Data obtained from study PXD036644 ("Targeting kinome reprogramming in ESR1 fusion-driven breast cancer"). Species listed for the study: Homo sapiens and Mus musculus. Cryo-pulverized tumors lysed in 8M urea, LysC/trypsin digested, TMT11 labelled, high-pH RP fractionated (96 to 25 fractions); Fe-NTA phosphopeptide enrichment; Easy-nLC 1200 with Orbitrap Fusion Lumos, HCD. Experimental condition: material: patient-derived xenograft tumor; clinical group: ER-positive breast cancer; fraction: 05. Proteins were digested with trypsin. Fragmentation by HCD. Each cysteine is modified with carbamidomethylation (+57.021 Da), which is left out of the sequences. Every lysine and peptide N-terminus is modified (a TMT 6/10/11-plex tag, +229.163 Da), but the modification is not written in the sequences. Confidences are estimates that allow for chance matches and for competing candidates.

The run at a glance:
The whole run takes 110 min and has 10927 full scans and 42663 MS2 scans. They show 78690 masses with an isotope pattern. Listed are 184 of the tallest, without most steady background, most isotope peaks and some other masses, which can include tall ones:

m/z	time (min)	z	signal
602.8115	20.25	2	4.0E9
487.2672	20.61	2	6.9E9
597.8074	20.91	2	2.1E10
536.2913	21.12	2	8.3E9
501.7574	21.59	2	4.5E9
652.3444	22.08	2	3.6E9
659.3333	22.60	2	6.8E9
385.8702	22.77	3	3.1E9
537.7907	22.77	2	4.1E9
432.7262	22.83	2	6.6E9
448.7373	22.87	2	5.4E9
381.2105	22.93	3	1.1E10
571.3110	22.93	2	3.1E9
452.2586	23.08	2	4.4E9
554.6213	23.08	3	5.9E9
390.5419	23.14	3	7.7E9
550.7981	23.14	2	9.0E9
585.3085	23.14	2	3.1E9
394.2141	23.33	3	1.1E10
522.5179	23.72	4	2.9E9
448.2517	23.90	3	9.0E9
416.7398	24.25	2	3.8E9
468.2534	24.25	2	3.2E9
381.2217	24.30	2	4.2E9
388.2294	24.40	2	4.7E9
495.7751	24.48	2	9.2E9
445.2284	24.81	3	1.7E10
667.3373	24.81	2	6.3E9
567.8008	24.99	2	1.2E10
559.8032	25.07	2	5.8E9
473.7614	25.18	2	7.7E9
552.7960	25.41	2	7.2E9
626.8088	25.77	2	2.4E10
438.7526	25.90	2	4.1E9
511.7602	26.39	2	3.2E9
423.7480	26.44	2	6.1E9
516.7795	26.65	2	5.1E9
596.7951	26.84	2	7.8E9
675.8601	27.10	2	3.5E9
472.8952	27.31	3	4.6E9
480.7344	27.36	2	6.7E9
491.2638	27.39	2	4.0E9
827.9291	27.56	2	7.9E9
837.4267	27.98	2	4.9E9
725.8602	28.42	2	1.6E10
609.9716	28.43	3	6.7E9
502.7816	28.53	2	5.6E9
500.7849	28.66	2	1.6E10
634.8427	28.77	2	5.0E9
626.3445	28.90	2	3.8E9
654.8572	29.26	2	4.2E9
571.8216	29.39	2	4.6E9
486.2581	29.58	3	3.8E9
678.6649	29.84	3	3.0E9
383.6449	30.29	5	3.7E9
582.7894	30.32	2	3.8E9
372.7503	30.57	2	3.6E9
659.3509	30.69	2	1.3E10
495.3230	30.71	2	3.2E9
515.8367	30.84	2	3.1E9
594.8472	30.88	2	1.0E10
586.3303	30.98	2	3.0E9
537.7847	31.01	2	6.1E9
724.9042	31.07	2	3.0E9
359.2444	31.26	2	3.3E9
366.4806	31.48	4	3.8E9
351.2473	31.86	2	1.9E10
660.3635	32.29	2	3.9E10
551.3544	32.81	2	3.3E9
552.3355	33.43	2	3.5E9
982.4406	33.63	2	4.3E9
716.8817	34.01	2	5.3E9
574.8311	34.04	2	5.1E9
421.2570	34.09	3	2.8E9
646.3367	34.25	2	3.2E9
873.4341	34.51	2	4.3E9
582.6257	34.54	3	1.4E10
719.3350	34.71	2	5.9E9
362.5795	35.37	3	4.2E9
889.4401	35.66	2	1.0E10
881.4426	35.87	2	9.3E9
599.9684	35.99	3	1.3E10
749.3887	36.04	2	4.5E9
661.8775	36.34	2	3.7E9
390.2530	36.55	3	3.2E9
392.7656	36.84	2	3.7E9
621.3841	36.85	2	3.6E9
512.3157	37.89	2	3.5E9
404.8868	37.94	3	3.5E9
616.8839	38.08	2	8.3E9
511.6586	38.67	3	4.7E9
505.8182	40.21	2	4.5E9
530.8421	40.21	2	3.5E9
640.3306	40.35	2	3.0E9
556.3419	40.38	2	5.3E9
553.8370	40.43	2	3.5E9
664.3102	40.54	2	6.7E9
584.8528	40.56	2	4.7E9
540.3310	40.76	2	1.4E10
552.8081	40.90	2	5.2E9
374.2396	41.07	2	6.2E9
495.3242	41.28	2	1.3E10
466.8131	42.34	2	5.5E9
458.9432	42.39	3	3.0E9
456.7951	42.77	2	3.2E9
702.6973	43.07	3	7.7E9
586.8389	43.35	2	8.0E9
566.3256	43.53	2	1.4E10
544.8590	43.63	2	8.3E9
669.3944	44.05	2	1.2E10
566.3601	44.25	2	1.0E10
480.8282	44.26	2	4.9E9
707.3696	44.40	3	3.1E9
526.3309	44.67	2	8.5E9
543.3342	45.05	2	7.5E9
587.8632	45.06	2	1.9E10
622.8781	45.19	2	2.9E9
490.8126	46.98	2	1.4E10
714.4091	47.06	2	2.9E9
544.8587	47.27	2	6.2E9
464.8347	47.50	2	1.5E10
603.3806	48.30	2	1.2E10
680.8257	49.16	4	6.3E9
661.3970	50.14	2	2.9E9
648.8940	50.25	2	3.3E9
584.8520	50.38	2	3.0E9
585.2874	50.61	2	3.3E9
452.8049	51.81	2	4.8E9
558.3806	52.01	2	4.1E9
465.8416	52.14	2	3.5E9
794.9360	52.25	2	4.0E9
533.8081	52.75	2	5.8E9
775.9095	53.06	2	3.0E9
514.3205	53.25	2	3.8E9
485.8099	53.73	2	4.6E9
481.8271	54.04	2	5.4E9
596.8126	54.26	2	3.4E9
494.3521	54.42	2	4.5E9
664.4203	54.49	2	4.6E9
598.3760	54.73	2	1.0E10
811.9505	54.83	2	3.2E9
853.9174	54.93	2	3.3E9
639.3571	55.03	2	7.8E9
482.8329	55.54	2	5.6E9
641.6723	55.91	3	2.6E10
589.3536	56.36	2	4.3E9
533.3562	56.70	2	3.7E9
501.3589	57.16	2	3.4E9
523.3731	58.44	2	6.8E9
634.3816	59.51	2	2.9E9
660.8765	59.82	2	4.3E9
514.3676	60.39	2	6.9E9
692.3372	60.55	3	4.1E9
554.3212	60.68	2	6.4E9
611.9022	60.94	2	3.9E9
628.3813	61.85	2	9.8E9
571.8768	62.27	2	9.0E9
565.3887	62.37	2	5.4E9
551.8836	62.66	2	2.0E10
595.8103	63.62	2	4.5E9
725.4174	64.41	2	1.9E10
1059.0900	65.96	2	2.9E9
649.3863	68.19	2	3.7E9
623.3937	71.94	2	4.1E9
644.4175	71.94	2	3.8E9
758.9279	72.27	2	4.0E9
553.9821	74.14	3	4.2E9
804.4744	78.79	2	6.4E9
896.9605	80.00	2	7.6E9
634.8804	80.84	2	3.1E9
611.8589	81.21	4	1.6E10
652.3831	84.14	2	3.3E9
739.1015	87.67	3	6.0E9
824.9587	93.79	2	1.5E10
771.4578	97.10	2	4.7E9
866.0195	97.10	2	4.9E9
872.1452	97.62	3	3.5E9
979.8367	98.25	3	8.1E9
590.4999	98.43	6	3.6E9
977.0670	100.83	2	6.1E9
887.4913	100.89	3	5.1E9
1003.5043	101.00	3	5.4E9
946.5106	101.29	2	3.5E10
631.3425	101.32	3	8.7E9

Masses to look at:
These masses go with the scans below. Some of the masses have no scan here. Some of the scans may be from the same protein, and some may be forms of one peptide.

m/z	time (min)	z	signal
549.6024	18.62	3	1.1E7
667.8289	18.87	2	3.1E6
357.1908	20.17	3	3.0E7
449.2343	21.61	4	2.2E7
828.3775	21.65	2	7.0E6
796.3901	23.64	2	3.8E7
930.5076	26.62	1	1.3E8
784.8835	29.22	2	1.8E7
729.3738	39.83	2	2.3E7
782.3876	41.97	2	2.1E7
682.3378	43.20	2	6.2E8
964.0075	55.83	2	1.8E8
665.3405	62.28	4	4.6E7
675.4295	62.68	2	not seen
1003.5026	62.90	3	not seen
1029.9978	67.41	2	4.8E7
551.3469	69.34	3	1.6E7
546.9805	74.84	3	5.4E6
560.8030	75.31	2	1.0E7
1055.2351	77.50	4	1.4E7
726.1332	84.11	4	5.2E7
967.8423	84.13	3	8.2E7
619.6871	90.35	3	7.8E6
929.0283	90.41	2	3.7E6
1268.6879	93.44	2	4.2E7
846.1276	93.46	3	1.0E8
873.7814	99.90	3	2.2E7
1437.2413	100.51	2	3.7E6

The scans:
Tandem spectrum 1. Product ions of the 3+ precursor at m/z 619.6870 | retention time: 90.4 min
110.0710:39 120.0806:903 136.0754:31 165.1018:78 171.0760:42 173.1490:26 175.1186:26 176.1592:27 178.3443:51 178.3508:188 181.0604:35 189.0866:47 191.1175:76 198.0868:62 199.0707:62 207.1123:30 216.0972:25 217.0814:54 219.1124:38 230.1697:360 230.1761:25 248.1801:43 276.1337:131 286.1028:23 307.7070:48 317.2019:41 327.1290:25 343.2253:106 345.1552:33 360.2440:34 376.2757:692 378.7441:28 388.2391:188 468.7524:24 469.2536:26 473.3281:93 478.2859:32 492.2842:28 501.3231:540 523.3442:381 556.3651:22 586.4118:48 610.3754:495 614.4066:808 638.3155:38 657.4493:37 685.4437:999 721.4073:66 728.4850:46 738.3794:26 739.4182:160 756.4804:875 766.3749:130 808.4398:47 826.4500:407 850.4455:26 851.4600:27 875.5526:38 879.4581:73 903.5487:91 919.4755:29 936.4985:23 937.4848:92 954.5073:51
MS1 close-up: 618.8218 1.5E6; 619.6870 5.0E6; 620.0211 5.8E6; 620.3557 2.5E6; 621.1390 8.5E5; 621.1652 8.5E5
Likeliest peptide: SALLAAFQSESFK
Probability: 99%
Labelled peaks: y1 at 376.2757; y2 at 523.3442; y3 at 610.3754; y4 at 739.4182; y5 at 826.4500; y6 at 954.5073; b1 at 317.2019; b2 at 388.2391; b3 at 501.3231; b4 at 614.4066; b5 at 685.4437; b6 at 756.4804; b7 at 903.5487; y4-H2O at 721.4073; y5-H2O at 808.4398; y6-H2O at 936.4985; y6-NH3 at 937.4848; y6-H2O 2+ at 468.7524; a2 at 360.2440; a3 at 473.3281; a4 at 586.4118; a5 at 657.4493; a6 at 728.4850; a7 at 875.5526; internal-SE-CO at 189.0866; internal-AF-CO at 191.1175; internal-QS-H2O at 198.0868; internal-SE-H2O at 199.0707; internal-QS at 216.0972; internal-SE at 217.0814; internal-AF at 219.1124; internal-FQ at 276.1337; imm(F) at 120.0806; cleaved tag at 230.1697; y6-H2O 2+ isotope at 469.2536

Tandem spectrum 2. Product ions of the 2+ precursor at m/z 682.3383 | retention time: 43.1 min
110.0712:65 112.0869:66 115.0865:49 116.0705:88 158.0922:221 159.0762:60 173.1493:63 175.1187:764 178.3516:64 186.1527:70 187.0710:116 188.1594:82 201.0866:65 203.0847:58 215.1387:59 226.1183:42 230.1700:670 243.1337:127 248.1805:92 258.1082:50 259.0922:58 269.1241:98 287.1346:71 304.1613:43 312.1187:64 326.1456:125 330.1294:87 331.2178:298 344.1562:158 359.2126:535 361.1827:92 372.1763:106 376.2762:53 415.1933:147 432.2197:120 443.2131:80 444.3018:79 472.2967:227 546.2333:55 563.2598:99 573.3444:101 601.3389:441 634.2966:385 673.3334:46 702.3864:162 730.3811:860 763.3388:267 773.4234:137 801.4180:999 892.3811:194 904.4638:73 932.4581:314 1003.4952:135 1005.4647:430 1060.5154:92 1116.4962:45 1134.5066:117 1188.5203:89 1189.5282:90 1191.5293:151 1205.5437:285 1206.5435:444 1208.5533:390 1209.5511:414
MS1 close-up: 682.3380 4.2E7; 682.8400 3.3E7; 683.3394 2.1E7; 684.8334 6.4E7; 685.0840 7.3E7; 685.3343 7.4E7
Likeliest peptide: ELEEAMAGER
Probability: 99%
Labelled peaks: y1 at 175.1187; y2 at 304.1613; y3 at 361.1827; y4 at 432.2197; y5 at 563.2598; y6 at 634.2966; y7 at 763.3388; y8 at 892.3811; y9 at 1005.4647; b1 at 359.2126; b2 at 472.2967; b3 at 601.3389; b4 at 730.3811; b5 at 801.4180; b6 at 932.4581; b7 at 1003.4952; b8 at 1060.5154; y1-NH3 at 158.0922; y2-NH3 at 287.1346; y3-NH3 at 344.1562; y4-NH3 at 415.1933; y5-NH3 at 546.2333; a1 at 331.2178; a2 at 444.3018; a3 at 573.3444; a4 at 702.3864; a5 at 773.4234; a6 at 904.4638; p-H2O 2+ at 673.3334; internal-GE-CO at 159.0762; internal-GE at 187.0710; internal-EA at 201.0866; internal-AM at 203.0847; internal-LE-CO at 215.1387; internal-LE at 243.1337; internal-AGE at 258.1082; internal-EE at 259.0922; internal-EEA-H2O at 312.1187; internal-EEA at 330.1294; internal-LEE at 372.1763; internal-LEEA at 443.2131; imm(R-NH3) at 112.0869; cleaved tag at 230.1700

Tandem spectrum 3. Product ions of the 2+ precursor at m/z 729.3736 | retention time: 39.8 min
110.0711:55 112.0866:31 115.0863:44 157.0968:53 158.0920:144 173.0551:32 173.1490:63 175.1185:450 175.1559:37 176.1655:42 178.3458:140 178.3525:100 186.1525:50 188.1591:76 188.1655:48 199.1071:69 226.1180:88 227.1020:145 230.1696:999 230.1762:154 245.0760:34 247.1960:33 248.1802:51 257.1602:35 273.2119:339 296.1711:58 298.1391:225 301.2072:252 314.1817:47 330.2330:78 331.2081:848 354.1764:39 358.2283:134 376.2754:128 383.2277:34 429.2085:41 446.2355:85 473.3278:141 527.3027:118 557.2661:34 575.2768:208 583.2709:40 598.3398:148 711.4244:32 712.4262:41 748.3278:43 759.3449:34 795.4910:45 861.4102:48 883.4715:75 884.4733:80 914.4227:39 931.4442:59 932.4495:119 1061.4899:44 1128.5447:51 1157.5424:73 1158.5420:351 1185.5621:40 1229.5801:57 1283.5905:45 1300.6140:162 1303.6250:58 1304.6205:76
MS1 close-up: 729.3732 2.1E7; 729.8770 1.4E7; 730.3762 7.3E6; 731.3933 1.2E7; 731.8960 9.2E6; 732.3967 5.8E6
Likeliest peptide: APEALGDEDGVR
Probability: 99%
Labelled peaks: y1 at 175.1185; y3 at 331.2081; y4 at 446.2355; y5 at 575.2768; y9 at 931.4442; y11 at 1157.5424; b1 at 301.2072; b3 at 527.3027; b4 at 598.3398; b5 at 711.4244; b7 at 883.4715; y1-NH3 at 158.0920; y2-NH3 at 257.1602; y3-NH3 at 314.1817; y4-NH3 at 429.2085; y5-H2O at 557.2661; y9-NH3 at 914.4227; a1 at 273.2119; internal-GV at 157.0968; internal-GD at 173.0551; internal-PE-CO at 199.1071; internal-PE at 227.1020; internal-DE at 245.0760; internal-PEA at 298.1391; internal-PEALGD at 583.2709; imm(R-NH3) at 112.0866; cleaved tag at 230.1696; b7 isotope at 884.4733

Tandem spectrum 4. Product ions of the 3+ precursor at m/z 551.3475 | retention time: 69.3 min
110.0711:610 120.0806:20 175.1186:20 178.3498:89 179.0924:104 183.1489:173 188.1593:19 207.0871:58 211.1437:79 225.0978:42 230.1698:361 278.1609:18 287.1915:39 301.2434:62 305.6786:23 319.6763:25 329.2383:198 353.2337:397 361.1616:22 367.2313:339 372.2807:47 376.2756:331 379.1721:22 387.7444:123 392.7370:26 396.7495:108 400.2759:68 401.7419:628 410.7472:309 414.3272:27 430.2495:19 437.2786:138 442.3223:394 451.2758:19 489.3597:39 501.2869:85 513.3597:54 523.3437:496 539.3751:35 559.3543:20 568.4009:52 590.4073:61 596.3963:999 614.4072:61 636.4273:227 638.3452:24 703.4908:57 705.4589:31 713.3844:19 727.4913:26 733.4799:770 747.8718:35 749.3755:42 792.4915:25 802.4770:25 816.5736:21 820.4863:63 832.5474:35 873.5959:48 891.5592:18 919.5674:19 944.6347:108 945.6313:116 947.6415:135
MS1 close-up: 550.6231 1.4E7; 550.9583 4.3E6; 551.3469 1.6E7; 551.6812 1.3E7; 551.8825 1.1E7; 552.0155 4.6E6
Likeliest peptide: VLPGHSVPLFK
Probability: 99%
Labelled peaks: y1 at 376.2756; y2 at 523.3437; y3 at 636.4273; y4 at 733.4799; y5 at 832.5474; b1 at 329.2383; b2 at 442.3223; b3 at 539.3751; b4 at 596.3963; b5 2+ at 367.2313; b6 at 820.4863; b6 2+ at 410.7472; b6-H2O at 802.4770; b6-H2O 2+ at 401.7419; b7-H2O 2+ at 451.2758; a1 at 301.2434; a2 at 414.3272; a4 at 568.4009; a6 at 792.4915; internal-LP-CO at 183.1489; internal-HS-H2O at 207.0871; internal-LP at 211.1437; internal-HS at 225.0978; internal-PGHS at 379.1721; imm(H) at 110.0711; imm(F) at 120.0806; cleaved tag at 230.1698

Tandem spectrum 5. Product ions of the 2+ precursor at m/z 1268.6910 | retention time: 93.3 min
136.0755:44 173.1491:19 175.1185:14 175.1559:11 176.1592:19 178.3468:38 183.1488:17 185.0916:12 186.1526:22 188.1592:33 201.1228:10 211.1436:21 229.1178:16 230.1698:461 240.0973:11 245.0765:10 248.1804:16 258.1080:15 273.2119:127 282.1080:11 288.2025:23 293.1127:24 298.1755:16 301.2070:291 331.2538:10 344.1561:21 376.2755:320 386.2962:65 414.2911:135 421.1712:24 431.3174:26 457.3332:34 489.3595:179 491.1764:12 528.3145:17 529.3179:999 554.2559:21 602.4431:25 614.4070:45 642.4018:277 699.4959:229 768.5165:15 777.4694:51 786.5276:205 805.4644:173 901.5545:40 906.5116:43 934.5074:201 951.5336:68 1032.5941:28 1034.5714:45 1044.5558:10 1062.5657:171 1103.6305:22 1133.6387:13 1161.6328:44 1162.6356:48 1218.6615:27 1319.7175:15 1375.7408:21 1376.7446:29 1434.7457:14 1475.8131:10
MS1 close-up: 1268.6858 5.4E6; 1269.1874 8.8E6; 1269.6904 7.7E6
Likeliest peptide: AIDIYEQVGTNAMDSPLLK
Probability: 99%
Labelled peaks: y1 at 376.2755; y2 at 489.3595; y3 at 602.4431; y4 at 699.4959; y5 at 786.5276; y6 at 901.5545; y7 at 1032.5941; y8 at 1103.6305; y11 at 1375.7408; b1 at 301.2070; b2 at 414.2911; b3 at 529.3179; b4 at 642.4018; b5 at 805.4644; b6 at 934.5074; b7 at 1062.5657; b8 at 1161.6328; b9 at 1218.6615; y5-H2O at 768.5165; b7-H2O at 1044.5558; a1 at 273.2119; a2 at 386.2962; a4 at 614.4070; a5 at 777.4694; a6 at 906.5116; a7 at 1034.5714; a8 at 1133.6387; internal-PL-CO at 183.1488; internal-SP at 185.0916; internal-ID-CO at 201.1228; internal-PL at 211.1436; internal-ID at 229.1178; internal-EQ-H2O at 240.0973; internal-EQ at 258.1080; internal-YE at 293.1127; internal-SPL at 298.1755; internal-GTNA at 344.1561; internal-YEQ at 421.1712; imm(Y) at 136.0755; cleaved tag at 230.1698; b8 isotope at 1162.6356; y11 isotope at 1376.7446

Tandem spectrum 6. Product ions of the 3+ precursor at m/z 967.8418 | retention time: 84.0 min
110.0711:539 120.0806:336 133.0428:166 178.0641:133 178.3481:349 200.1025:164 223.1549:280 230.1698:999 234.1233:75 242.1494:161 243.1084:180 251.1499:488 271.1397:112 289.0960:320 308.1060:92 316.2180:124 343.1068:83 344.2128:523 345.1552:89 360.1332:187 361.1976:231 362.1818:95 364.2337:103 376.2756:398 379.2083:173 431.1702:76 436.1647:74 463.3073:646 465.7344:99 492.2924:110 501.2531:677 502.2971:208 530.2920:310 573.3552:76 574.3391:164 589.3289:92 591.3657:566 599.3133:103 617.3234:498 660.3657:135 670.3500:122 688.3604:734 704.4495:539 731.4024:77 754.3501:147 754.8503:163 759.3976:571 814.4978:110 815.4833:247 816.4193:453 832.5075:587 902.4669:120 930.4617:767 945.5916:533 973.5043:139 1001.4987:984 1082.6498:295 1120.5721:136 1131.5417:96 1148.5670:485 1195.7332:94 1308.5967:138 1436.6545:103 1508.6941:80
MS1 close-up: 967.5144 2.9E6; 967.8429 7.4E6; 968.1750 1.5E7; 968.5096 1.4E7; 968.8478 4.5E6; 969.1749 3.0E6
Likeliest peptide: NWSAAGNAFCQAAQLHLQLQSK
Probability: 99%
Labelled peaks: y1 at 376.2756; y2 at 463.3073; y3 at 591.3657; y4 at 704.4495; y5 at 832.5075; y6 at 945.5916; y7 at 1082.6498; y8 at 1195.7332; b1 at 344.2128; b2 at 530.2920; b3 at 617.3234; b4 at 688.3604; b5 at 759.3976; b6 at 816.4193; b7 at 930.4617; b8 at 1001.4987; b9 at 1148.5670; b10 at 1308.5967; b11 at 1436.6545; y2-H2O 2+ at 223.1549; y3-H2O at 573.3552; y3-NH3 at 574.3391; y5-H2O at 814.4978; y5-NH3 at 815.4833; b3-H2O at 599.3133; b4-H2O at 670.3500; b9-NH3 at 1131.5417; a1 at 316.2180; a2 at 502.2971; a3 at 589.3289; a4 at 660.3657; a5 at 731.4024; a7 at 902.4669; a8 at 973.5043; a9 at 1120.5721; internal-QA at 200.1025; internal-QL at 242.1494; internal-AGN at 243.1084; internal-LH at 251.1499; internal-QAA at 271.1397; internal-CQ at 289.0960; internal-FC at 308.1060; internal-WSA at 345.1552; internal-CQA at 360.1332; internal-LHL at 364.2337; internal-QLH at 379.2083; internal-CQAA at 431.1702; internal-FCQ at 436.1647; internal-QLHL at 492.2924; imm(H) at 110.0711; imm(F) at 120.0806; imm(C(cam)) at 133.0428; cleaved tag at 230.1698

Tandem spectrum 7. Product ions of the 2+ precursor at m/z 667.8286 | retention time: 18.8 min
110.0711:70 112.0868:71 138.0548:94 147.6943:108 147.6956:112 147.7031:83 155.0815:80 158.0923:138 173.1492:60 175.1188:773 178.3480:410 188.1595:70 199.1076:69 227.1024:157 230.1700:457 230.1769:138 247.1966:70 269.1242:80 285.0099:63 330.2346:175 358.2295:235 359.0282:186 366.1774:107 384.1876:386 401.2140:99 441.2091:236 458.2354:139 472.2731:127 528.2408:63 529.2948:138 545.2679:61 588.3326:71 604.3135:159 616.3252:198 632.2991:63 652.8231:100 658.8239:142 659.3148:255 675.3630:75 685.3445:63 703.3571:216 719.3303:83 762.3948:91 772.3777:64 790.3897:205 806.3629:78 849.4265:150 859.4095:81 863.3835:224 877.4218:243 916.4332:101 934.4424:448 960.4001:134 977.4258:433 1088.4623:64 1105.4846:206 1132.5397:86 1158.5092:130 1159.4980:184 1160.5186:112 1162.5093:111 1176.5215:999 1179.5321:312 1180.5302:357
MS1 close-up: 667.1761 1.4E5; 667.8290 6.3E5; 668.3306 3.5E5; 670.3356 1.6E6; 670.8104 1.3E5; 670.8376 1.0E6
Likeliest peptide: QNGSSSSGPER
Probability: 99%
Labelled peaks: y1 at 175.1188; y3 at 401.2140; y4 at 458.2354; y5 at 545.2679; y6 at 632.2991; y7 at 719.3303; y8 at 806.3629; y9 at 863.3835; y10 at 977.4258; b1 at 358.2295; b2 at 472.2731; b3 at 529.2948; b4 at 616.3252; b5 at 703.3571; b6 at 790.3897; b7 at 877.4218; b8 at 934.4424; y1-NH3 at 158.0923; y3-NH3 at 384.1876; y4-NH3 at 441.2091; y5-NH3 at 528.2408; y10-NH3 at 960.4001; b5-H2O at 685.3445; b6-H2O at 772.3777; b7-H2O at 859.4095; b8-H2O at 916.4332; a1 at 330.2346; a4 at 588.3326; a5 at 675.3630; a6 at 762.3948; a7 at 849.4265; p-H2O 2+ at 658.8239; p-NH3 2+ at 659.3148; internal-GP at 155.0815; internal-PE-CO at 199.1076; internal-PE at 227.1024; imm(R-NH3) at 112.0868; cleaved tag at 230.1700

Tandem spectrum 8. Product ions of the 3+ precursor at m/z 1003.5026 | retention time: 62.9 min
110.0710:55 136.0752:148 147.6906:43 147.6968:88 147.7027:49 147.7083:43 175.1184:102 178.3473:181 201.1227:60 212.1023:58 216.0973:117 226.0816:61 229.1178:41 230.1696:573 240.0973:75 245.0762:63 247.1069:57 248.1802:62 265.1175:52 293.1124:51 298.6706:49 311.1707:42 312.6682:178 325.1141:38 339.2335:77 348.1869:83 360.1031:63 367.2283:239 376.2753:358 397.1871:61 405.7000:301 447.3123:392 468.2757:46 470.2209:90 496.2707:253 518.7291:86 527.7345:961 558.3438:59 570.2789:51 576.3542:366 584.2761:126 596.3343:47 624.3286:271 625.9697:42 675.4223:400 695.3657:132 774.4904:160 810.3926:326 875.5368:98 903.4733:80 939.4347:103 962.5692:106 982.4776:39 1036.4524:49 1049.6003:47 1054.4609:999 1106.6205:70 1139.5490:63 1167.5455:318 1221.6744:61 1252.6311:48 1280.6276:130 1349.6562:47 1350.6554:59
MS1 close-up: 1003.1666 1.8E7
Likeliest peptide: HEQADEDLLSQYENGSSTVVEAK at M+1
Probability: 90%
Other possibilities: HEQADEDLLSQYEN[Deamidated]GSSTVVEAK 5%
Labelled peaks for the leading candidate: y1 at 376.2753; y2 at 447.3123; y3 at 576.3542; y4 at 675.4223; y5 at 774.4904; y6 at 875.5368; y7 at 962.5692; y8 at 1049.6003; y9 at 1106.6205; b1 at 367.2283; b2 at 496.2707; b3 at 624.3286; b3 2+ at 312.6682; b4 at 695.3657; b4 2+ at 348.1869; b5 at 810.3926; b5 2+ at 405.7000; b6 at 939.4347; b6 2+ at 470.2209; b7 at 1054.4609; b7 2+ at 527.7345; b8 at 1167.5455; b8 2+ at 584.2761; b9 at 1280.6276; y3-H2O at 558.3438; b5-NH3 2+ at 397.1871; b7-H2O at 1036.4524; b7-H2O 2+ at 518.7291; b10-H2O at 1349.6562; a1 at 339.2335; a2 at 468.2757; a3 at 596.3343; a8 at 1139.5490; a9 at 1252.6311; internal-LS at 201.1227; internal-SQ at 216.0973; internal-DL at 229.1178; internal-DE at 245.0762; internal-YE-CO at 265.1175; internal-YE at 293.1124; internal-DED at 360.1031; imm(H) at 110.0710; imm(Y) at 136.0752; cleaved tag at 230.1696; b10-H2O isotope at 1350.6554

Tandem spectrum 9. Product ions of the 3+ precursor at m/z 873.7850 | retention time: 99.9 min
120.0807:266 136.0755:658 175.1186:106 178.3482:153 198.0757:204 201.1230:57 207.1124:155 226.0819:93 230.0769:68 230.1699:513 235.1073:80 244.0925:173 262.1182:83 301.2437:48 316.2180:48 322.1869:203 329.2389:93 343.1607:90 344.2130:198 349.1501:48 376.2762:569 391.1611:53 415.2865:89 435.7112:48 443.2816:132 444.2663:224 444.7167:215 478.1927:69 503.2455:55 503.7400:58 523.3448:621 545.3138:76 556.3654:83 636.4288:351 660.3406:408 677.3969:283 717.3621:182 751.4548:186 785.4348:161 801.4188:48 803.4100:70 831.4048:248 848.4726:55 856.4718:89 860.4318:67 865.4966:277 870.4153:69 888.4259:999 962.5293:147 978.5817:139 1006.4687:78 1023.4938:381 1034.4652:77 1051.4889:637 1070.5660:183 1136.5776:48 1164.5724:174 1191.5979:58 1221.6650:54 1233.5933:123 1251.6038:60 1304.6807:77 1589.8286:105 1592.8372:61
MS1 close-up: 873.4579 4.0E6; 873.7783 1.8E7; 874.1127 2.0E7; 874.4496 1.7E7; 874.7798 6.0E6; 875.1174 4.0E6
Likeliest peptide: VDTDGNGYISFNELNDLFK
Probability: 99%
Labelled peaks: y1 at 376.2762; y2 at 523.3448; y3 at 636.4288; y4 at 751.4548; y5 at 865.4966; y6 at 978.5817; y8 at 1221.6650; b1 at 329.2389; b2 at 444.2663; b3 at 545.3138; b4 at 660.3406; b5 at 717.3621; b6 at 831.4048; b7 at 888.4259; b8 at 1051.4889; b9 at 1164.5724; b10 at 1251.6038; y5-NH3 at 848.4726; b7-H2O at 870.4153; b8-NH3 at 1034.4652; b10-H2O at 1233.5933; a1 at 301.2437; a6 at 803.4100; a7 at 860.4318; a8 at 1023.4938; a9 at 1136.5776; internal-IS at 201.1230; internal-SF-CO at 207.1124; internal-NE-H2O at 226.0819; internal-ND at 230.0769; internal-SF at 235.1073; internal-NE at 244.0925; internal-FN at 262.1182; internal-LND at 343.1607; internal-SFN at 349.1501; internal-FNE at 391.1611; internal-SFNE at 478.1927; imm(F) at 120.0807; imm(Y) at 136.0755; cleaved tag at 230.1699

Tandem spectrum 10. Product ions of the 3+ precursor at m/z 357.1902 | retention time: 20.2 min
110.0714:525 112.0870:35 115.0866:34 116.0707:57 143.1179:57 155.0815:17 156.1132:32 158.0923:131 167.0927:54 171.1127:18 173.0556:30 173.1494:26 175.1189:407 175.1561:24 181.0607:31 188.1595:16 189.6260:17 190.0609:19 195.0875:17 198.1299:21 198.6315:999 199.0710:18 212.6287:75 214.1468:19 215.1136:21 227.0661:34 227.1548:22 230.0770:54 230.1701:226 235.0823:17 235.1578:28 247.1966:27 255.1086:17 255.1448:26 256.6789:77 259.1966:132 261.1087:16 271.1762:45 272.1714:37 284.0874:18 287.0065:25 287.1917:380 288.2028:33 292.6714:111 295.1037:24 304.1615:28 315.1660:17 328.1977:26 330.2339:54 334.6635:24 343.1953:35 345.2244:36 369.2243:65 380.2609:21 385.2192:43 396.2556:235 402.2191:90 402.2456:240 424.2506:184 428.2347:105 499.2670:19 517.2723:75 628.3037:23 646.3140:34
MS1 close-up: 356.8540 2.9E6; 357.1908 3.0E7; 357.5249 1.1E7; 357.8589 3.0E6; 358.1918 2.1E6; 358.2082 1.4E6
Likeliest peptide: GHEDGGIR
Probability: 99%
Labelled peaks: y1 at 175.1189; y2 at 288.2028; y3 at 345.2244; y4 at 402.2456; y5 at 517.2723; y6 at 646.3140; b1 at 287.1917; b2 at 424.2506; b2 2+ at 212.6287; b4 2+ at 334.6635; y1-NH3 at 158.0923; y2-NH3 at 271.1762; y3-NH3 at 328.1977; y4-NH3 at 385.2192; y5-H2O at 499.2670; y6-H2O at 628.3037; a1 at 259.1966; a2 at 396.2556; internal-GI-CO at 143.1179; internal-GI at 171.1127; internal-DG at 173.0556; internal-DGG at 230.0770; imm(H) at 110.0714; imm(R-NH3) at 112.0870; cleaved tag at 230.1701

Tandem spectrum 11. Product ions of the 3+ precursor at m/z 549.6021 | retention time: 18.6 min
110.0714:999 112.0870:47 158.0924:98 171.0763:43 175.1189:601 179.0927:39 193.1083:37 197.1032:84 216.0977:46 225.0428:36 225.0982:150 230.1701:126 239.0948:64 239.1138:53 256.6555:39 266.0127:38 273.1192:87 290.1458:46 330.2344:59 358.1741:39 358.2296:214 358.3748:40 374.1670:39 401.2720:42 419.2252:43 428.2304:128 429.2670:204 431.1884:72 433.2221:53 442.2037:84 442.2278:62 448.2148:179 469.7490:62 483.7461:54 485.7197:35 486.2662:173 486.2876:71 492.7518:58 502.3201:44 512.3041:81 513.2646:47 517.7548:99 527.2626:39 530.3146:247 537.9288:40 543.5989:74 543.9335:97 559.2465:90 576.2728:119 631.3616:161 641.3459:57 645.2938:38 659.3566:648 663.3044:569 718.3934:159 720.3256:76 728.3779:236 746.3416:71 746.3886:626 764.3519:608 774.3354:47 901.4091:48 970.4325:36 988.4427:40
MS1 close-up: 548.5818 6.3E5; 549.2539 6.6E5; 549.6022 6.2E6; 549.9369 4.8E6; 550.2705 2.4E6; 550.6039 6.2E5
Likeliest peptide: QATESHTSQGTDR
Probability: 99%
Labelled peaks: y1 at 175.1189; y2 at 290.1458; y4 at 448.2148; y5 at 576.2728; y6 at 663.3044; y7 at 764.3519; y8 at 901.4091; y9 at 988.4427; y10 2+ at 559.2465; y12 2+ at 645.2938; b1 at 358.2296; b2 at 429.2670; b3 at 530.3146; b4 at 659.3566; b5 at 746.3886; b6 2+ at 442.2278; b7 2+ at 492.7518; y1-NH3 at 158.0924; y2-NH3 at 273.1192; y3-NH3 at 374.1670; y4-NH3 at 431.1884; y4-NH3 2+ at 216.0977; y7-H2O at 746.3416; y8-H2O 2+ at 442.2037; y9-H2O at 970.4325; y9-H2O 2+ at 485.7197; b3-H2O at 512.3041; b4-H2O at 641.3459; b5-H2O at 728.3779; b6-H2O 2+ at 433.2221; b7-H2O 2+ at 483.7461; b8-H2O 2+ at 527.2626; a1 at 330.2344; a2 at 401.2720; a3 at 502.3201; a4 at 631.3616; a5 at 718.3934; p-H2O 3+ at 543.5989; p-NH3 3+ at 543.9335; internal-SH-CO at 197.1032; internal-SH at 225.0982; internal-HT at 239.1138; imm(H) at 110.0714; imm(R-NH3) at 112.0870; cleaved tag at 230.1701

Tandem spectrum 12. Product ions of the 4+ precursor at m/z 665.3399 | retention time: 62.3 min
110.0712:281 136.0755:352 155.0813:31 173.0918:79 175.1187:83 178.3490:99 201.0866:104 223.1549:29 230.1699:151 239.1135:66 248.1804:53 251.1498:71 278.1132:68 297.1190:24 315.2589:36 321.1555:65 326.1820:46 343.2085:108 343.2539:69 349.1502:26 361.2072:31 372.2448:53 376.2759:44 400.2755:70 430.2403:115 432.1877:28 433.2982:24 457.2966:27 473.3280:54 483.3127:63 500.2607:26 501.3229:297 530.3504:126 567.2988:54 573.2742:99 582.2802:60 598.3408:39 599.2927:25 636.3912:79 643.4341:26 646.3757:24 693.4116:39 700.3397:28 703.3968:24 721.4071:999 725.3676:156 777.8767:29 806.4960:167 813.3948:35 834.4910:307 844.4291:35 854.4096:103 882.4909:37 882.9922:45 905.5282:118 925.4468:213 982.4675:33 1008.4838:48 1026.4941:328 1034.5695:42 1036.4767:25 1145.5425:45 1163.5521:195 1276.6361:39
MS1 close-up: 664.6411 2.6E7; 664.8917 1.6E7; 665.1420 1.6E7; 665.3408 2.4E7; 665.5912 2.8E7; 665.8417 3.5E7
Likeliest peptide: LGTYGLAEAGGYLHTAEGTHSPAR
Probability: 99%
Labelled peaks: y1 at 175.1187; y3 at 343.2085; y4 at 430.2403; y5 at 567.2988; y7 at 725.3676; y8 at 854.4096; y9 at 925.4468; y10 at 1026.4941; y11 at 1163.5521; y11 2+ at 582.2802; y12 at 1276.6361; b1 at 343.2539; b2 at 400.2755; b3 at 501.3229; b5 at 721.4071; b6 at 834.4910; b7 at 905.5282; b8 at 1034.5695; y3-NH3 at 326.1820; y10-H2O at 1008.4838; y11-H2O at 1145.5425; y11-H2O 2+ at 573.2742; b3-H2O at 483.3127; b4-H2O at 646.3757; b5-H2O at 703.3968; a1 at 315.2589; a3 at 473.3280; a5 at 693.4116; a6 at 806.4960; internal-TA-H2O at 155.0813; internal-TA at 173.0918; internal-AE at 201.0866; internal-LH-CO at 223.1549; internal-HT at 239.1135; internal-LH at 251.1498; internal-GGY at 278.1132; internal-AGGY at 349.1502; imm(H) at 110.0712; imm(Y) at 136.0755; cleaved tag at 230.1699

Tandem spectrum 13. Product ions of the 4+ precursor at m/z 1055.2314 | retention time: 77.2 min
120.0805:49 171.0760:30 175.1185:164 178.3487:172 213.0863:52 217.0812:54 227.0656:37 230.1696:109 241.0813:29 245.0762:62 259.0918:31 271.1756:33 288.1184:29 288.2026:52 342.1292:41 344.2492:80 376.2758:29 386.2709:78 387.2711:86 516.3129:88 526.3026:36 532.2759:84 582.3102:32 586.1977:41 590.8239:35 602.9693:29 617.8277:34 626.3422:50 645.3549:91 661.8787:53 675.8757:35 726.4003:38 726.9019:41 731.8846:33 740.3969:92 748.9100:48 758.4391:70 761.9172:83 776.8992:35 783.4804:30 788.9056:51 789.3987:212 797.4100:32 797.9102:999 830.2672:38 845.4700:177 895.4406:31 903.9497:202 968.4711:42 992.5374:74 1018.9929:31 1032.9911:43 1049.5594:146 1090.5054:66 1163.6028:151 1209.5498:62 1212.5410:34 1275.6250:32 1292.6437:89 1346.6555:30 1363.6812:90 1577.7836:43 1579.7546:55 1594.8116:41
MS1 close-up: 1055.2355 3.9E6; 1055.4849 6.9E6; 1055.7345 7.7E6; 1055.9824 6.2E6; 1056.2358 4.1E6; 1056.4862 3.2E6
Likeliest peptide: RPWRPEEAVEDPDEEDEDNTSEAENGFSLEEVLR
Probability: 99%
Labelled peaks: y1 at 175.1185; y2 at 288.2026; y3 at 387.2711; y4 at 516.3129; y5 at 645.3549; y6 at 758.4391; y7 at 845.4700; y8 at 992.5374; y9 at 1049.5594; y10 at 1163.6028; y10 2+ at 582.3102; y11 at 1292.6437; y12 at 1363.6812; y14 at 1579.7546; b1 at 386.2709; b6 2+ at 526.3026; b7 2+ at 590.8239; b8 2+ at 626.3422; b9 2+ at 675.8757; b10 2+ at 740.3969; b11 at 1594.8116; b11 2+ at 797.9102; b11 3+ at 532.2759; b13 2+ at 903.9497; b13 3+ at 602.9693; b14 2+ at 968.4711; b15 2+ at 1032.9911; b16 2+ at 1090.5054; b18 2+ at 1212.5410; y2-NH3 at 271.1756; y11-NH3 at 1275.6250; y12-NH3 at 1346.6555; b8-NH3 2+ at 617.8277; b10-NH3 2+ at 731.8846; b11-NH3 at 1577.7836; b11-H2O 2+ at 788.9056; b11-NH3 2+ at 789.3987; b13-NH3 2+ at 895.4406; internal-DP at 213.0863; internal-SE at 217.0812; internal-ED-H2O at 227.0656; internal-EE-H2O at 241.0813; internal-ED at 245.0762; internal-EE at 259.0918; internal-SEA at 288.1184; internal-EDP at 342.1292; internal-PDEED at 586.1977; imm(F) at 120.0805; cleaved tag at 230.1696

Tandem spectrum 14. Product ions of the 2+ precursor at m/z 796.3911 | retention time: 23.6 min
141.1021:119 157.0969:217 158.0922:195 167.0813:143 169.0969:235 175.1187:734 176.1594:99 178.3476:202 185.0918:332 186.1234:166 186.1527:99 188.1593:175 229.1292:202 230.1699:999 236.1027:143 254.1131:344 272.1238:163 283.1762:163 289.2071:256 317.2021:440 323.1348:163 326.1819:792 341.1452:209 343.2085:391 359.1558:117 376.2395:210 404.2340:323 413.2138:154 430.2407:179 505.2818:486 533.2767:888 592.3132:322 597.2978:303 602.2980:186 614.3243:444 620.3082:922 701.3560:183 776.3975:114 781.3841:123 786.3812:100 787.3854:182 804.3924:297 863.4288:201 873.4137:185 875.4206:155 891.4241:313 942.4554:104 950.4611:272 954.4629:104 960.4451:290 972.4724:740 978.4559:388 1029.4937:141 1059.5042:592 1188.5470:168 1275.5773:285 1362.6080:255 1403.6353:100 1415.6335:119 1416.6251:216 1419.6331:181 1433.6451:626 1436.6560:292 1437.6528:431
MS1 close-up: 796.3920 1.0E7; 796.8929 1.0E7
Likeliest peptide: SSESPSSSPSSPAR
Probability: 99%
Labelled peaks: y1 at 175.1187; y3 at 343.2085; y4 at 430.2407; y6 at 614.3243; y7 at 701.3560; y9 at 875.4206; y10 at 972.4724; y11 at 1059.5042; y12 at 1188.5470; y13 at 1275.5773; b1 at 317.2021; b2 at 404.2340; b3 at 533.2767; b4 at 620.3082; b6 at 804.3924; b7 at 891.4241; b8 at 978.4559; y1-NH3 at 158.0922; y2-NH3 at 229.1292; y3-NH3 at 326.1819; y4-NH3 at 413.2138; y6-NH3 at 597.2978; y10-H2O at 954.4629; b4-H2O at 602.2980; b6-H2O at 786.3812; b7-H2O at 873.4137; b8-H2O at 960.4451; a1 at 289.2071; a2 at 376.2395; a3 at 505.2818; a4 at 592.3132; a6 at 776.3975; a7 at 863.4288; a8 at 950.4611; p-H2O 2+ at 787.3854; internal-PA-CO at 141.1021; internal-SP-CO at 157.0969; internal-SP-H2O at 167.0813; internal-PA at 169.0969; internal-SP at 185.0918; internal-SPS-H2O at 254.1131; internal-SPS at 272.1238; internal-SPSS at 359.1558; cleaved tag at 230.1699

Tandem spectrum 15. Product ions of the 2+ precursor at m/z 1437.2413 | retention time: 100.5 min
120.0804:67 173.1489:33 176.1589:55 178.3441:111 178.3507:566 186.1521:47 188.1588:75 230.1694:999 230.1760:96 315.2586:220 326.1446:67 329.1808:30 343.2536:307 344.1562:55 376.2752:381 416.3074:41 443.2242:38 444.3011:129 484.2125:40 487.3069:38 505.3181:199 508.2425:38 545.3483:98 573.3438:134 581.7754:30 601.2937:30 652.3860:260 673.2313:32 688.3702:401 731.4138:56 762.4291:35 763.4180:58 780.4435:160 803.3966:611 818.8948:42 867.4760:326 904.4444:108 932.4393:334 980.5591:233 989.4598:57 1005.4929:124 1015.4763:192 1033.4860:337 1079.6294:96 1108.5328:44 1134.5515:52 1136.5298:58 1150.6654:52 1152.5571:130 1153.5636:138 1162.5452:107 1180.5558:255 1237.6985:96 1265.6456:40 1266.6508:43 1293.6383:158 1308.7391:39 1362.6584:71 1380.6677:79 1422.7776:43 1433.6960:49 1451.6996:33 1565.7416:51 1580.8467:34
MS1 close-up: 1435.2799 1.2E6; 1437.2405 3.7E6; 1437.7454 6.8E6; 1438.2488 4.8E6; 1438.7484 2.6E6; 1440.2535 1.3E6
Likeliest peptide: LTEDDETFLSANASAVLSQFEK
Probability: 99%
Labelled peaks: y1 at 376.2752; y2 at 505.3181; y3 at 652.3860; y4 at 780.4435; y5 at 867.4760; y6 at 980.5591; y7 at 1079.6294; y8 at 1150.6654; y9 at 1237.6985; y10 at 1308.7391; y11 at 1422.7776; y13 at 1580.8467; b1 at 343.2536; b2 at 444.3011; b3 at 573.3438; b4 at 688.3702; b5 at 803.3966; b6 at 932.4393; b7 at 1033.4860; b8 at 1180.5558; b9 at 1293.6383; b10 at 1380.6677; b11 at 1451.6996; b12 at 1565.7416; y2-H2O at 487.3069; y4-H2O at 762.4291; y4-NH3 at 763.4180; b7-H2O at 1015.4763; b8-H2O at 1162.5452; b10-H2O at 1362.6584; b11-H2O at 1433.6960; a1 at 315.2586; a2 at 416.3074; a3 at 545.3483; a6 at 904.4444; a7 at 1005.4929; a8 at 1152.5571; a9 at 1265.6456; internal-LSQ at 329.1808; internal-SANA at 344.1562; imm(F) at 120.0804; cleaved tag at 230.1694; a8 isotope at 1153.5636; a9 isotope at 1266.6508

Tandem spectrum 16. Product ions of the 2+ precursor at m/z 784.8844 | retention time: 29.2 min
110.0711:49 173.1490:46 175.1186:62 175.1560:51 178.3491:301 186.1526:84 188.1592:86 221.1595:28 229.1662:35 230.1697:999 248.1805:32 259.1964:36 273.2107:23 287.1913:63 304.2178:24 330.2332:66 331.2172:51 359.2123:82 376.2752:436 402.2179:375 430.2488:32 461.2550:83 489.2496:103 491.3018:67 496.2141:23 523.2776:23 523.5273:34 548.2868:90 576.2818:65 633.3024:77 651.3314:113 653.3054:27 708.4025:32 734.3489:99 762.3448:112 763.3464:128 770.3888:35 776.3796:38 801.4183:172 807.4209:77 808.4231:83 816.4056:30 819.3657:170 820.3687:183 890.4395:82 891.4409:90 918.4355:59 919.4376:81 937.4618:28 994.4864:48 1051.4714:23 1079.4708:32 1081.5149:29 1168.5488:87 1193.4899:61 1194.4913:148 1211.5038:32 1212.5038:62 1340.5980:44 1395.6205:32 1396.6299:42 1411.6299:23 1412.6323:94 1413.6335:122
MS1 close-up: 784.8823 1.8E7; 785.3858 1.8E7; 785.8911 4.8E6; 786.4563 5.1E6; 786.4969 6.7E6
Likeliest peptide: GDSSGEGVCDK
Probability: 99%
Labelled peaks: y1 at 376.2752; y2 at 491.3018; y3 at 651.3314; y5 at 807.4209; b1 at 287.1913; b2 at 402.2179; b3 at 489.2496; b4 at 576.2818; b5 at 633.3024; b6 at 762.3448; b7 at 819.3657; b8 at 918.4355; b10 at 1193.4899; y6-NH3 at 919.4376; a1 at 259.1964; a3 at 461.2550; a4 at 548.2868; a6 at 734.3489; a8 at 890.4395; cleaved tag at 230.1697; a8 isotope at 891.4409

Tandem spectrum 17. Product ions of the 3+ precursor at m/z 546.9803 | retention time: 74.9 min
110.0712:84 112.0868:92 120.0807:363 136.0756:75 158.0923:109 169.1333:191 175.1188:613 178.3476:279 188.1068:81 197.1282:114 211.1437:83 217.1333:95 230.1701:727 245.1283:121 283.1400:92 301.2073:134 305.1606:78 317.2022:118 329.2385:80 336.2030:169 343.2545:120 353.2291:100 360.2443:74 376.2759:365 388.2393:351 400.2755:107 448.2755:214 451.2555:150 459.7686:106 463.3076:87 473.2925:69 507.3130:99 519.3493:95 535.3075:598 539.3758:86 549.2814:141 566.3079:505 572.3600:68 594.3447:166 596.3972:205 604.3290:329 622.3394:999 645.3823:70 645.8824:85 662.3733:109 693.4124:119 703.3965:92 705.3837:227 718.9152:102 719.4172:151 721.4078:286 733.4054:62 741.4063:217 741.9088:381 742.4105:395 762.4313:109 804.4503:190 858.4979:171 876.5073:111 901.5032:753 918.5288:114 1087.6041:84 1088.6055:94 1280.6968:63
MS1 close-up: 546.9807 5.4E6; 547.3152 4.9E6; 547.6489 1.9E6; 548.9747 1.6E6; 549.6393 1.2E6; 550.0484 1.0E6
Likeliest peptide: SAFSVPVRPFFR
Probability: 99%
Labelled peaks: y1 at 175.1188; y4 at 566.3079; y7 at 918.5288; y7 2+ at 459.7686; b1 at 317.2022; b2 at 388.2393; b3 at 535.3075; b4 at 622.3394; b5 at 721.4078; y1-NH3 at 158.0923; y2-NH3 at 305.1606; y4-NH3 at 549.2814; y5-NH3 at 705.3837; y6-NH3 at 804.4503; y7-NH3 at 901.5032; y7-NH3 2+ at 451.2555; y9-NH3 at 1087.6041; b4-H2O at 604.3290; b5-H2O at 703.3965; a2 at 360.2443; a3 at 507.3130; a4 at 594.3447; a5 at 693.4124; internal-VP-CO at 169.1333; internal-VP at 197.1282; internal-PF-CO at 217.1333; internal-PF at 245.1283; internal-PVR at 353.2291; imm(R-NH3) at 112.0868; imm(F) at 120.0807; cleaved tag at 230.1701; y9-NH3 isotope at 1088.6055

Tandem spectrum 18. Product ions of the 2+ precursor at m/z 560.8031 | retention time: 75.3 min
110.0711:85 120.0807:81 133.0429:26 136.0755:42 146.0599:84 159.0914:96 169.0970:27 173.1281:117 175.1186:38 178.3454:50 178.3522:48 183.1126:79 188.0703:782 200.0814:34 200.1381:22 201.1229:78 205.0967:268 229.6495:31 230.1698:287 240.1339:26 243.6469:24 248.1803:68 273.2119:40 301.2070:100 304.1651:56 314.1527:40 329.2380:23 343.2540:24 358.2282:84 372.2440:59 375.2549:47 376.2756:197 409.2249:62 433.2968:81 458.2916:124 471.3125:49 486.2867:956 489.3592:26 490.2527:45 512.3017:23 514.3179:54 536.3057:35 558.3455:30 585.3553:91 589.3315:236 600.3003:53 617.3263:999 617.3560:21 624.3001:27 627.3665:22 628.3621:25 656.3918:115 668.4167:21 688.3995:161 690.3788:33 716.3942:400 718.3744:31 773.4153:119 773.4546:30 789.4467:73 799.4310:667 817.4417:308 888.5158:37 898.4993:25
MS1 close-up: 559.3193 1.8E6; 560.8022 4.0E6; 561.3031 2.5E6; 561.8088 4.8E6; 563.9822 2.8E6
Likeliest peptide: AGQMVTVW
Probability: 99%
Labelled peaks: y1 at 205.0967; y2 at 304.1651; b1 at 301.2070; b2 at 358.2282; b3 at 486.2867; b4 at 617.3263; b5 at 716.3942; b6 at 817.4417; b4-NH3 at 600.3003; b6-H2O at 799.4310; b7-H2O at 898.4993; a1 at 273.2119; a3 at 458.2916; a4 at 589.3315; a5 at 688.3995; a6 at 789.4467; internal-VT-CO at 173.1281; internal-VT-H2O at 183.1126; internal-VT at 201.1229; imm(W) at 159.0914; cleaved tag at 230.1698

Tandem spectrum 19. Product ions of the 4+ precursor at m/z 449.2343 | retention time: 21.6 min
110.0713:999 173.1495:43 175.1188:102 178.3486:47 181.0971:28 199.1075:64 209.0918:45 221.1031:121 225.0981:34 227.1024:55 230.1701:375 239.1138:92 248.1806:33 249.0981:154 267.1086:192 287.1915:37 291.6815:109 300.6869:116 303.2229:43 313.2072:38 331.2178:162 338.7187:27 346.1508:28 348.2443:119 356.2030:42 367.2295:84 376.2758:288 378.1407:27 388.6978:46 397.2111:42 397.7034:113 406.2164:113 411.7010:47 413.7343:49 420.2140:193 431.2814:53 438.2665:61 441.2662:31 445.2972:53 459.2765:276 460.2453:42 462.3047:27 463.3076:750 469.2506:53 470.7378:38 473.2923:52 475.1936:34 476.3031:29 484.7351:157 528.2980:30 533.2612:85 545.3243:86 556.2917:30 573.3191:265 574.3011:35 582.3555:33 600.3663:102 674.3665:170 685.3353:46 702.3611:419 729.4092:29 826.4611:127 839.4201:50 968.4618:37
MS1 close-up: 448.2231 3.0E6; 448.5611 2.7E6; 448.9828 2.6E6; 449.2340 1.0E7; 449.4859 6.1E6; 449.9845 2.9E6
Likeliest peptide: TQNEHEPEHSK
Probability: 99%
Labelled peaks: y1 at 376.2758; y2 at 463.3076; y3 at 600.3663; y3 2+ at 300.6869; y4 at 729.4092; y5 at 826.4611; y5 2+ at 413.7343; b1 at 331.2178; b2 at 459.2765; b3 at 573.3191; b4 at 702.3611; b5 at 839.4201; b5 2+ at 420.2140; b6 at 968.4618; b6 2+ at 484.7351; b7 2+ at 533.2612; y2-H2O at 445.2972; y3-H2O at 582.3555; y3-H2O 2+ at 291.6815; y4-H2O 2+ at 356.2030; y6-H2O 2+ at 469.2506; b2-H2O at 441.2662; b3-NH3 at 556.2917; b4-NH3 at 685.3353; b5-NH3 2+ at 411.7010; a1 at 303.2229; a2 at 431.2814; a3 at 545.3243; a4 at 674.3665; internal-EP-CO at 199.1075; internal-EP-H2O at 209.0918; internal-HS at 225.0981; internal-EP at 227.1024; internal-EH-CO at 239.1138; internal-EH-H2O at 249.0981; internal-EH at 267.1086; imm(H) at 110.0713; cleaved tag at 230.1701

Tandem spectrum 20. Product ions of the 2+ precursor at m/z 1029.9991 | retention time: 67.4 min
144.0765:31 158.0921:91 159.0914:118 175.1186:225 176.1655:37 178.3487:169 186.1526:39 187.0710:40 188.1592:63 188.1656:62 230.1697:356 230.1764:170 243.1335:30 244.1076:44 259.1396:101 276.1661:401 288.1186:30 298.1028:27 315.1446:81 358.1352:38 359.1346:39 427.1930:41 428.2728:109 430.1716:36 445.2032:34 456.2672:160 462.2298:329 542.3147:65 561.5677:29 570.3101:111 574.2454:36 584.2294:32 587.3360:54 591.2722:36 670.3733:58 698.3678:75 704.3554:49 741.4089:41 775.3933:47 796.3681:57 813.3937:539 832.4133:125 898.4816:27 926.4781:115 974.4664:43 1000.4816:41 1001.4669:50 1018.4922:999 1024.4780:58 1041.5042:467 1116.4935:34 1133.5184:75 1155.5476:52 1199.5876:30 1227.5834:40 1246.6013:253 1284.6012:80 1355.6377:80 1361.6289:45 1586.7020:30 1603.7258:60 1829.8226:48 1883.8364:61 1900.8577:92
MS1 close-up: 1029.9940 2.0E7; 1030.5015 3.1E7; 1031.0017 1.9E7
Likeliest peptide: PENQDIDWGALEGETR
Probability: 99%
Labelled peaks: y1 at 175.1186; y2 at 276.1661; y4 at 462.2298; y5 at 591.2722; y6 at 704.3554; y7 at 775.3933; y8 at 832.4133; y9 at 1018.4922; y10 at 1133.5184; y11 at 1246.6013; y12 at 1361.6289; y14 at 1603.7258; b2 at 456.2672; b3 at 570.3101; b4 at 698.3678; b5 at 813.3937; b6 at 926.4781; b7 at 1041.5042; b8 at 1227.5834; b9 at 1284.6012; b10 at 1355.6377; y1-NH3 at 158.0921; y2-NH3 at 259.1396; y4-NH3 at 445.2032; y5-NH3 at 574.2454; y9-H2O at 1000.4816; y9-NH3 at 1001.4669; y10-NH3 at 1116.4935; y14-NH3 at 1586.7020; b5-NH3 at 796.3681; b7-NH3 at 1024.4780; a2 at 428.2728; a3 at 542.3147; a4 at 670.3733; a6 at 898.4816; a8 at 1199.5876; internal-EG at 187.0710; internal-LE at 243.1335; internal-WG at 244.1076; internal-GET at 288.1186; internal-WGA at 315.1446; internal-NQD at 358.1352; internal-DWG at 359.1346; internal-DWGA at 430.1716; imm(W) at 159.0914; cleaved tag at 230.1697

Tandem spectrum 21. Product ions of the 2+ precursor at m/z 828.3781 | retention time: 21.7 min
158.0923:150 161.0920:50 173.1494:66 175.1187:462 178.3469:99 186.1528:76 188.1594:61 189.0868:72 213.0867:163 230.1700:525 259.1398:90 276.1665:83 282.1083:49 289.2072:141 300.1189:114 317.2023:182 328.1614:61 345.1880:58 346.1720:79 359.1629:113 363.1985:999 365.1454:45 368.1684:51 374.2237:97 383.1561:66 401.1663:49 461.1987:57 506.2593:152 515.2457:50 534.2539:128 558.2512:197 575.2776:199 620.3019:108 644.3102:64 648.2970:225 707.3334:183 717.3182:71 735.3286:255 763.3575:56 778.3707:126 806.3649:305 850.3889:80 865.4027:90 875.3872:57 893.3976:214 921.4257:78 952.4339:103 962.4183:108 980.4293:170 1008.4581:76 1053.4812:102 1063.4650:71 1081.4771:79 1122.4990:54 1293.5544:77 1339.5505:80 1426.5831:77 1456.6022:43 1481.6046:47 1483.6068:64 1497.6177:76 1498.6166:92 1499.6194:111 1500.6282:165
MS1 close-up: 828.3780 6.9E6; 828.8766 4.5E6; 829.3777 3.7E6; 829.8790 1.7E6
Likeliest peptide: SGCNSASSTPDSTR
Probability: 99%
Labelled peaks: y1 at 175.1187; y2 at 276.1665; y3 at 363.1985; y5 at 575.2776; y7 at 763.3575; y8 at 850.3889; y9 at 921.4257; y10 at 1008.4581; y11 at 1122.4990; y13 at 1339.5505; b1 at 317.2023; b2 at 374.2237; b3 at 534.2539; b4 at 648.2970; b5 at 735.3286; b6 at 806.3649; b7 at 893.3976; b8 at 980.4293; b9 at 1081.4771; b11 at 1293.5544; y1-NH3 at 158.0923; y2-NH3 at 259.1398; y3-H2O at 345.1880; y3-NH3 at 346.1720; y4-NH3 at 461.1987; y5-NH3 at 558.2512; b5-H2O at 717.3182; b7-H2O at 875.3872; b8-H2O at 962.4183; b9-H2O at 1063.4650; a1 at 289.2072; a3 at 506.2593; a4 at 620.3019; a5 at 707.3334; a6 at 778.3707; a7 at 865.4027; a8 at 952.4339; a9 at 1053.4812; internal-ST-CO at 161.0920; internal-ST at 189.0868; internal-PD at 213.0867; internal-PDS-H2O at 282.1083; internal-PDS at 300.1189; internal-STPD at 401.1663; cleaved tag at 230.1700

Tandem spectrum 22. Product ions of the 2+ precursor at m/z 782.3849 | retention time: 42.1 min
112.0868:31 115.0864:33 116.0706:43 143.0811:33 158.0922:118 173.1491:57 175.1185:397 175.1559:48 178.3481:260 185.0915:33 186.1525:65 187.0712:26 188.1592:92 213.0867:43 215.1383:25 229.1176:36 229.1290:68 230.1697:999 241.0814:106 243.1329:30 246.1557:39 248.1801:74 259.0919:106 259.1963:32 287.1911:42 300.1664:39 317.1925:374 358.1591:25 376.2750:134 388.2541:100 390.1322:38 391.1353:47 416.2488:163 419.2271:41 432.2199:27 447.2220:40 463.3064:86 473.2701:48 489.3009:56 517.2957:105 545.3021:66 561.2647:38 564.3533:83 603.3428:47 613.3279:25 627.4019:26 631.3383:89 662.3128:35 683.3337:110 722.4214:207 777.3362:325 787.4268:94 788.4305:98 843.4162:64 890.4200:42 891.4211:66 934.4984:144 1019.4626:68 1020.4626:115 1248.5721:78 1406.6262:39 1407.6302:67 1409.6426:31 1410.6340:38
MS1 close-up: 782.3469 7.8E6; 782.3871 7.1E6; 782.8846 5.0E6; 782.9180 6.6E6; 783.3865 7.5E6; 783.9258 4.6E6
Likeliest peptide: GCGGTDIELDAAR
Probability: 99%
Labelled peaks: y1 at 175.1185; y2 at 246.1557; y3 at 317.1925; y4 at 432.2199; y5 at 545.3021; y7 at 787.4268; b1 at 287.1911; b2 at 447.2220; b4 at 561.2647; b5 at 662.3128; b6 at 777.3362; b7 at 890.4200; b8 at 1019.4626; y1-NH3 at 158.0922; y2-NH3 at 229.1290; y3-NH3 at 300.1664; a1 at 259.1963; a2 at 419.2271; internal-DIE at 358.1591; imm(R-NH3) at 112.0868; cleaved tag at 230.1697

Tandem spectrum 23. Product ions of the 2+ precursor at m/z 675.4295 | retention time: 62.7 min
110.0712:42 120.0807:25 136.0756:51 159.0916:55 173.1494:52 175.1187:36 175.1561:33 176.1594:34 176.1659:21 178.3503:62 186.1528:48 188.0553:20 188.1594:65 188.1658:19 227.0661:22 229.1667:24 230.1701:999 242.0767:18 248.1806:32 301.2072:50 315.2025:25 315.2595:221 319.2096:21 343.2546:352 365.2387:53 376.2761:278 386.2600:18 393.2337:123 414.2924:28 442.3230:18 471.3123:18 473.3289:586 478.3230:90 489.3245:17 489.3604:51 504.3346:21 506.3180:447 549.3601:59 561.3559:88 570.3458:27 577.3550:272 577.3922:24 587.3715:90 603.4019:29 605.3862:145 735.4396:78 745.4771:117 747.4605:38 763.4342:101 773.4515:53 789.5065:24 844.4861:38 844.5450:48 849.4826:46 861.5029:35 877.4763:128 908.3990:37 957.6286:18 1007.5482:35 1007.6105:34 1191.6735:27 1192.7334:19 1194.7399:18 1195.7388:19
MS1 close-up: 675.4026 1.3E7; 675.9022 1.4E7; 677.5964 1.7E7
Likeliest peptide: YLVAANLK
Probability: 98%
Labelled peaks: y1 at 376.2761; y2 at 489.3604; y3 at 603.4019; y5 at 745.4771; y6 at 844.5450; y7 at 957.6286; b1 at 393.2337; b2 at 506.3180; b3 at 605.3862; b5 at 747.4605; b6 at 861.5029; b3-H2O at 587.3715; a1 at 365.2387; a2 at 478.3230; a3 at 577.3922; imm(Y) at 136.0756; cleaved tag at 230.1701
Probably co-isolated: LYAWNPK (2+), giving y2 at 473.3289; b3 at 577.3550; b4 at 763.4342; y4 at 773.4515; y5 at 844.4861; b5 at 877.4763; y6 at 1007.5482

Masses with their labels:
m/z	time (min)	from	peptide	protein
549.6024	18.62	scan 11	QATESHTSQGTDR	SPTY2D1
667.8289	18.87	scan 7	QNGSSSSGPER	SPTY2D1
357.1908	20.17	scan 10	GHEDGGIR	BTN2A1
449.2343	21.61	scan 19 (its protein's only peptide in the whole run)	TQNEHEPEHSK	CEP120 (rests on one peptide)
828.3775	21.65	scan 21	SGCNSASSTPDSTR	TOPBP1
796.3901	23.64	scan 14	SSESPSSSPSSPAR	DOP1B
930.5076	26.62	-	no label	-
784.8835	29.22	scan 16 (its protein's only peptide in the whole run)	GDSSGEGVCDK	MELTF (rests on one peptide)
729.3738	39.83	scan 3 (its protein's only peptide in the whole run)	APEALGDEDGVR	JOSD2 (rests on one peptide)
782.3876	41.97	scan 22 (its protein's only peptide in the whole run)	GCGGTDIELDAAR	BRF1 (rests on one peptide)
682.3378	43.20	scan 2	ELEEAMAGER	LMNB2
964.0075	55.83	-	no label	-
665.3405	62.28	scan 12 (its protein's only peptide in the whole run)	LGTYGLAEAGGYLHTAEGTHSPAR	SLC25A35 (rests on one peptide)
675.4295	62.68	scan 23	YLVAANLK	TOPBP1
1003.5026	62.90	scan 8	HEQADEDLLSQYENGSSTVVEAK at M+1	TOPBP1
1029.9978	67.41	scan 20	PENQDIDWGALEGETR	LCP1
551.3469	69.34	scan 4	VLPGHSVPLFK	TOPBP1
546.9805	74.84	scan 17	SAFSVPVRPFFR	BTN2A1
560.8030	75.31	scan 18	AGQMVTVW	LMNB2
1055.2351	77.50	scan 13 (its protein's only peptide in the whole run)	RPWRPEEAVEDPDEEDEDNTSEAENGFSLEEVLR	CEBPZ (rests on one peptide)
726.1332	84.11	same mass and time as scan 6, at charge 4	NWSAAGNAFCQAAQLHLQLQSK	NAPA
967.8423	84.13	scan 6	NWSAAGNAFCQAAQLHLQLQSK	NAPA
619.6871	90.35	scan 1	SALLAAFQSESFK	DOP1B
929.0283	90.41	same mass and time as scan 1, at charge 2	SALLAAFQSESFK	DOP1B
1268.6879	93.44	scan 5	AIDIYEQVGTNAMDSPLLK	NAPA
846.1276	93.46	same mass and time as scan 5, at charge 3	AIDIYEQVGTNAMDSPLLK	NAPA
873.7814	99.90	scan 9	VDTDGNGYISFNELNDLFK	LCP1
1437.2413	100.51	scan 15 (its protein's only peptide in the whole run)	LTEDDETFLSANASAVLSQFEK	Lzic (rests on one peptide)

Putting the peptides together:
- Scans 1 and 14: 2 peptides of Protein DOP1B (DOP1B, Q9Y3R5). These scans cover residues 711-724 and 1159-1171 of its 2298 residues.
- Scans 2 and 18: 2 peptides of Lamin-B2 (LMNB2, Q03252). These scans cover residues 337-346 and 525-532 of its 620 residues.
- Scans 4, 8, 21 and 23: 4 peptides of DNA topoisomerase 2-binding protein 1 (TOPBP1, Q92547). These scans cover residues 156-163, 483-505, 1097-1110 and 1422-1432 of its 1522 residues.
- Scans 5 and 6: 2 peptides of Alpha-soluble NSF attachment protein (NAPA, P54920). These scans cover residues 57-78 and 181-199 of its 295 residues.
- Scans 7 and 11: 2 peptides of Protein SPT2 homolog (SPTY2D1, Q68D10). These scans cover residues 109-121 and 400-410 of its 685 residues.
- Scans 9 and 20: 2 peptides of Plastin-2 (LCP1, P13796). These scans cover residues 21-39 and 380-395 of its 627 residues.
- Scans 10 and 17: 2 peptides of Butyrophilin subfamily 2 member A1 (BTN2A1, Q7KYR7). These scans cover residues 155-162 and 478-489 of its 527 residues.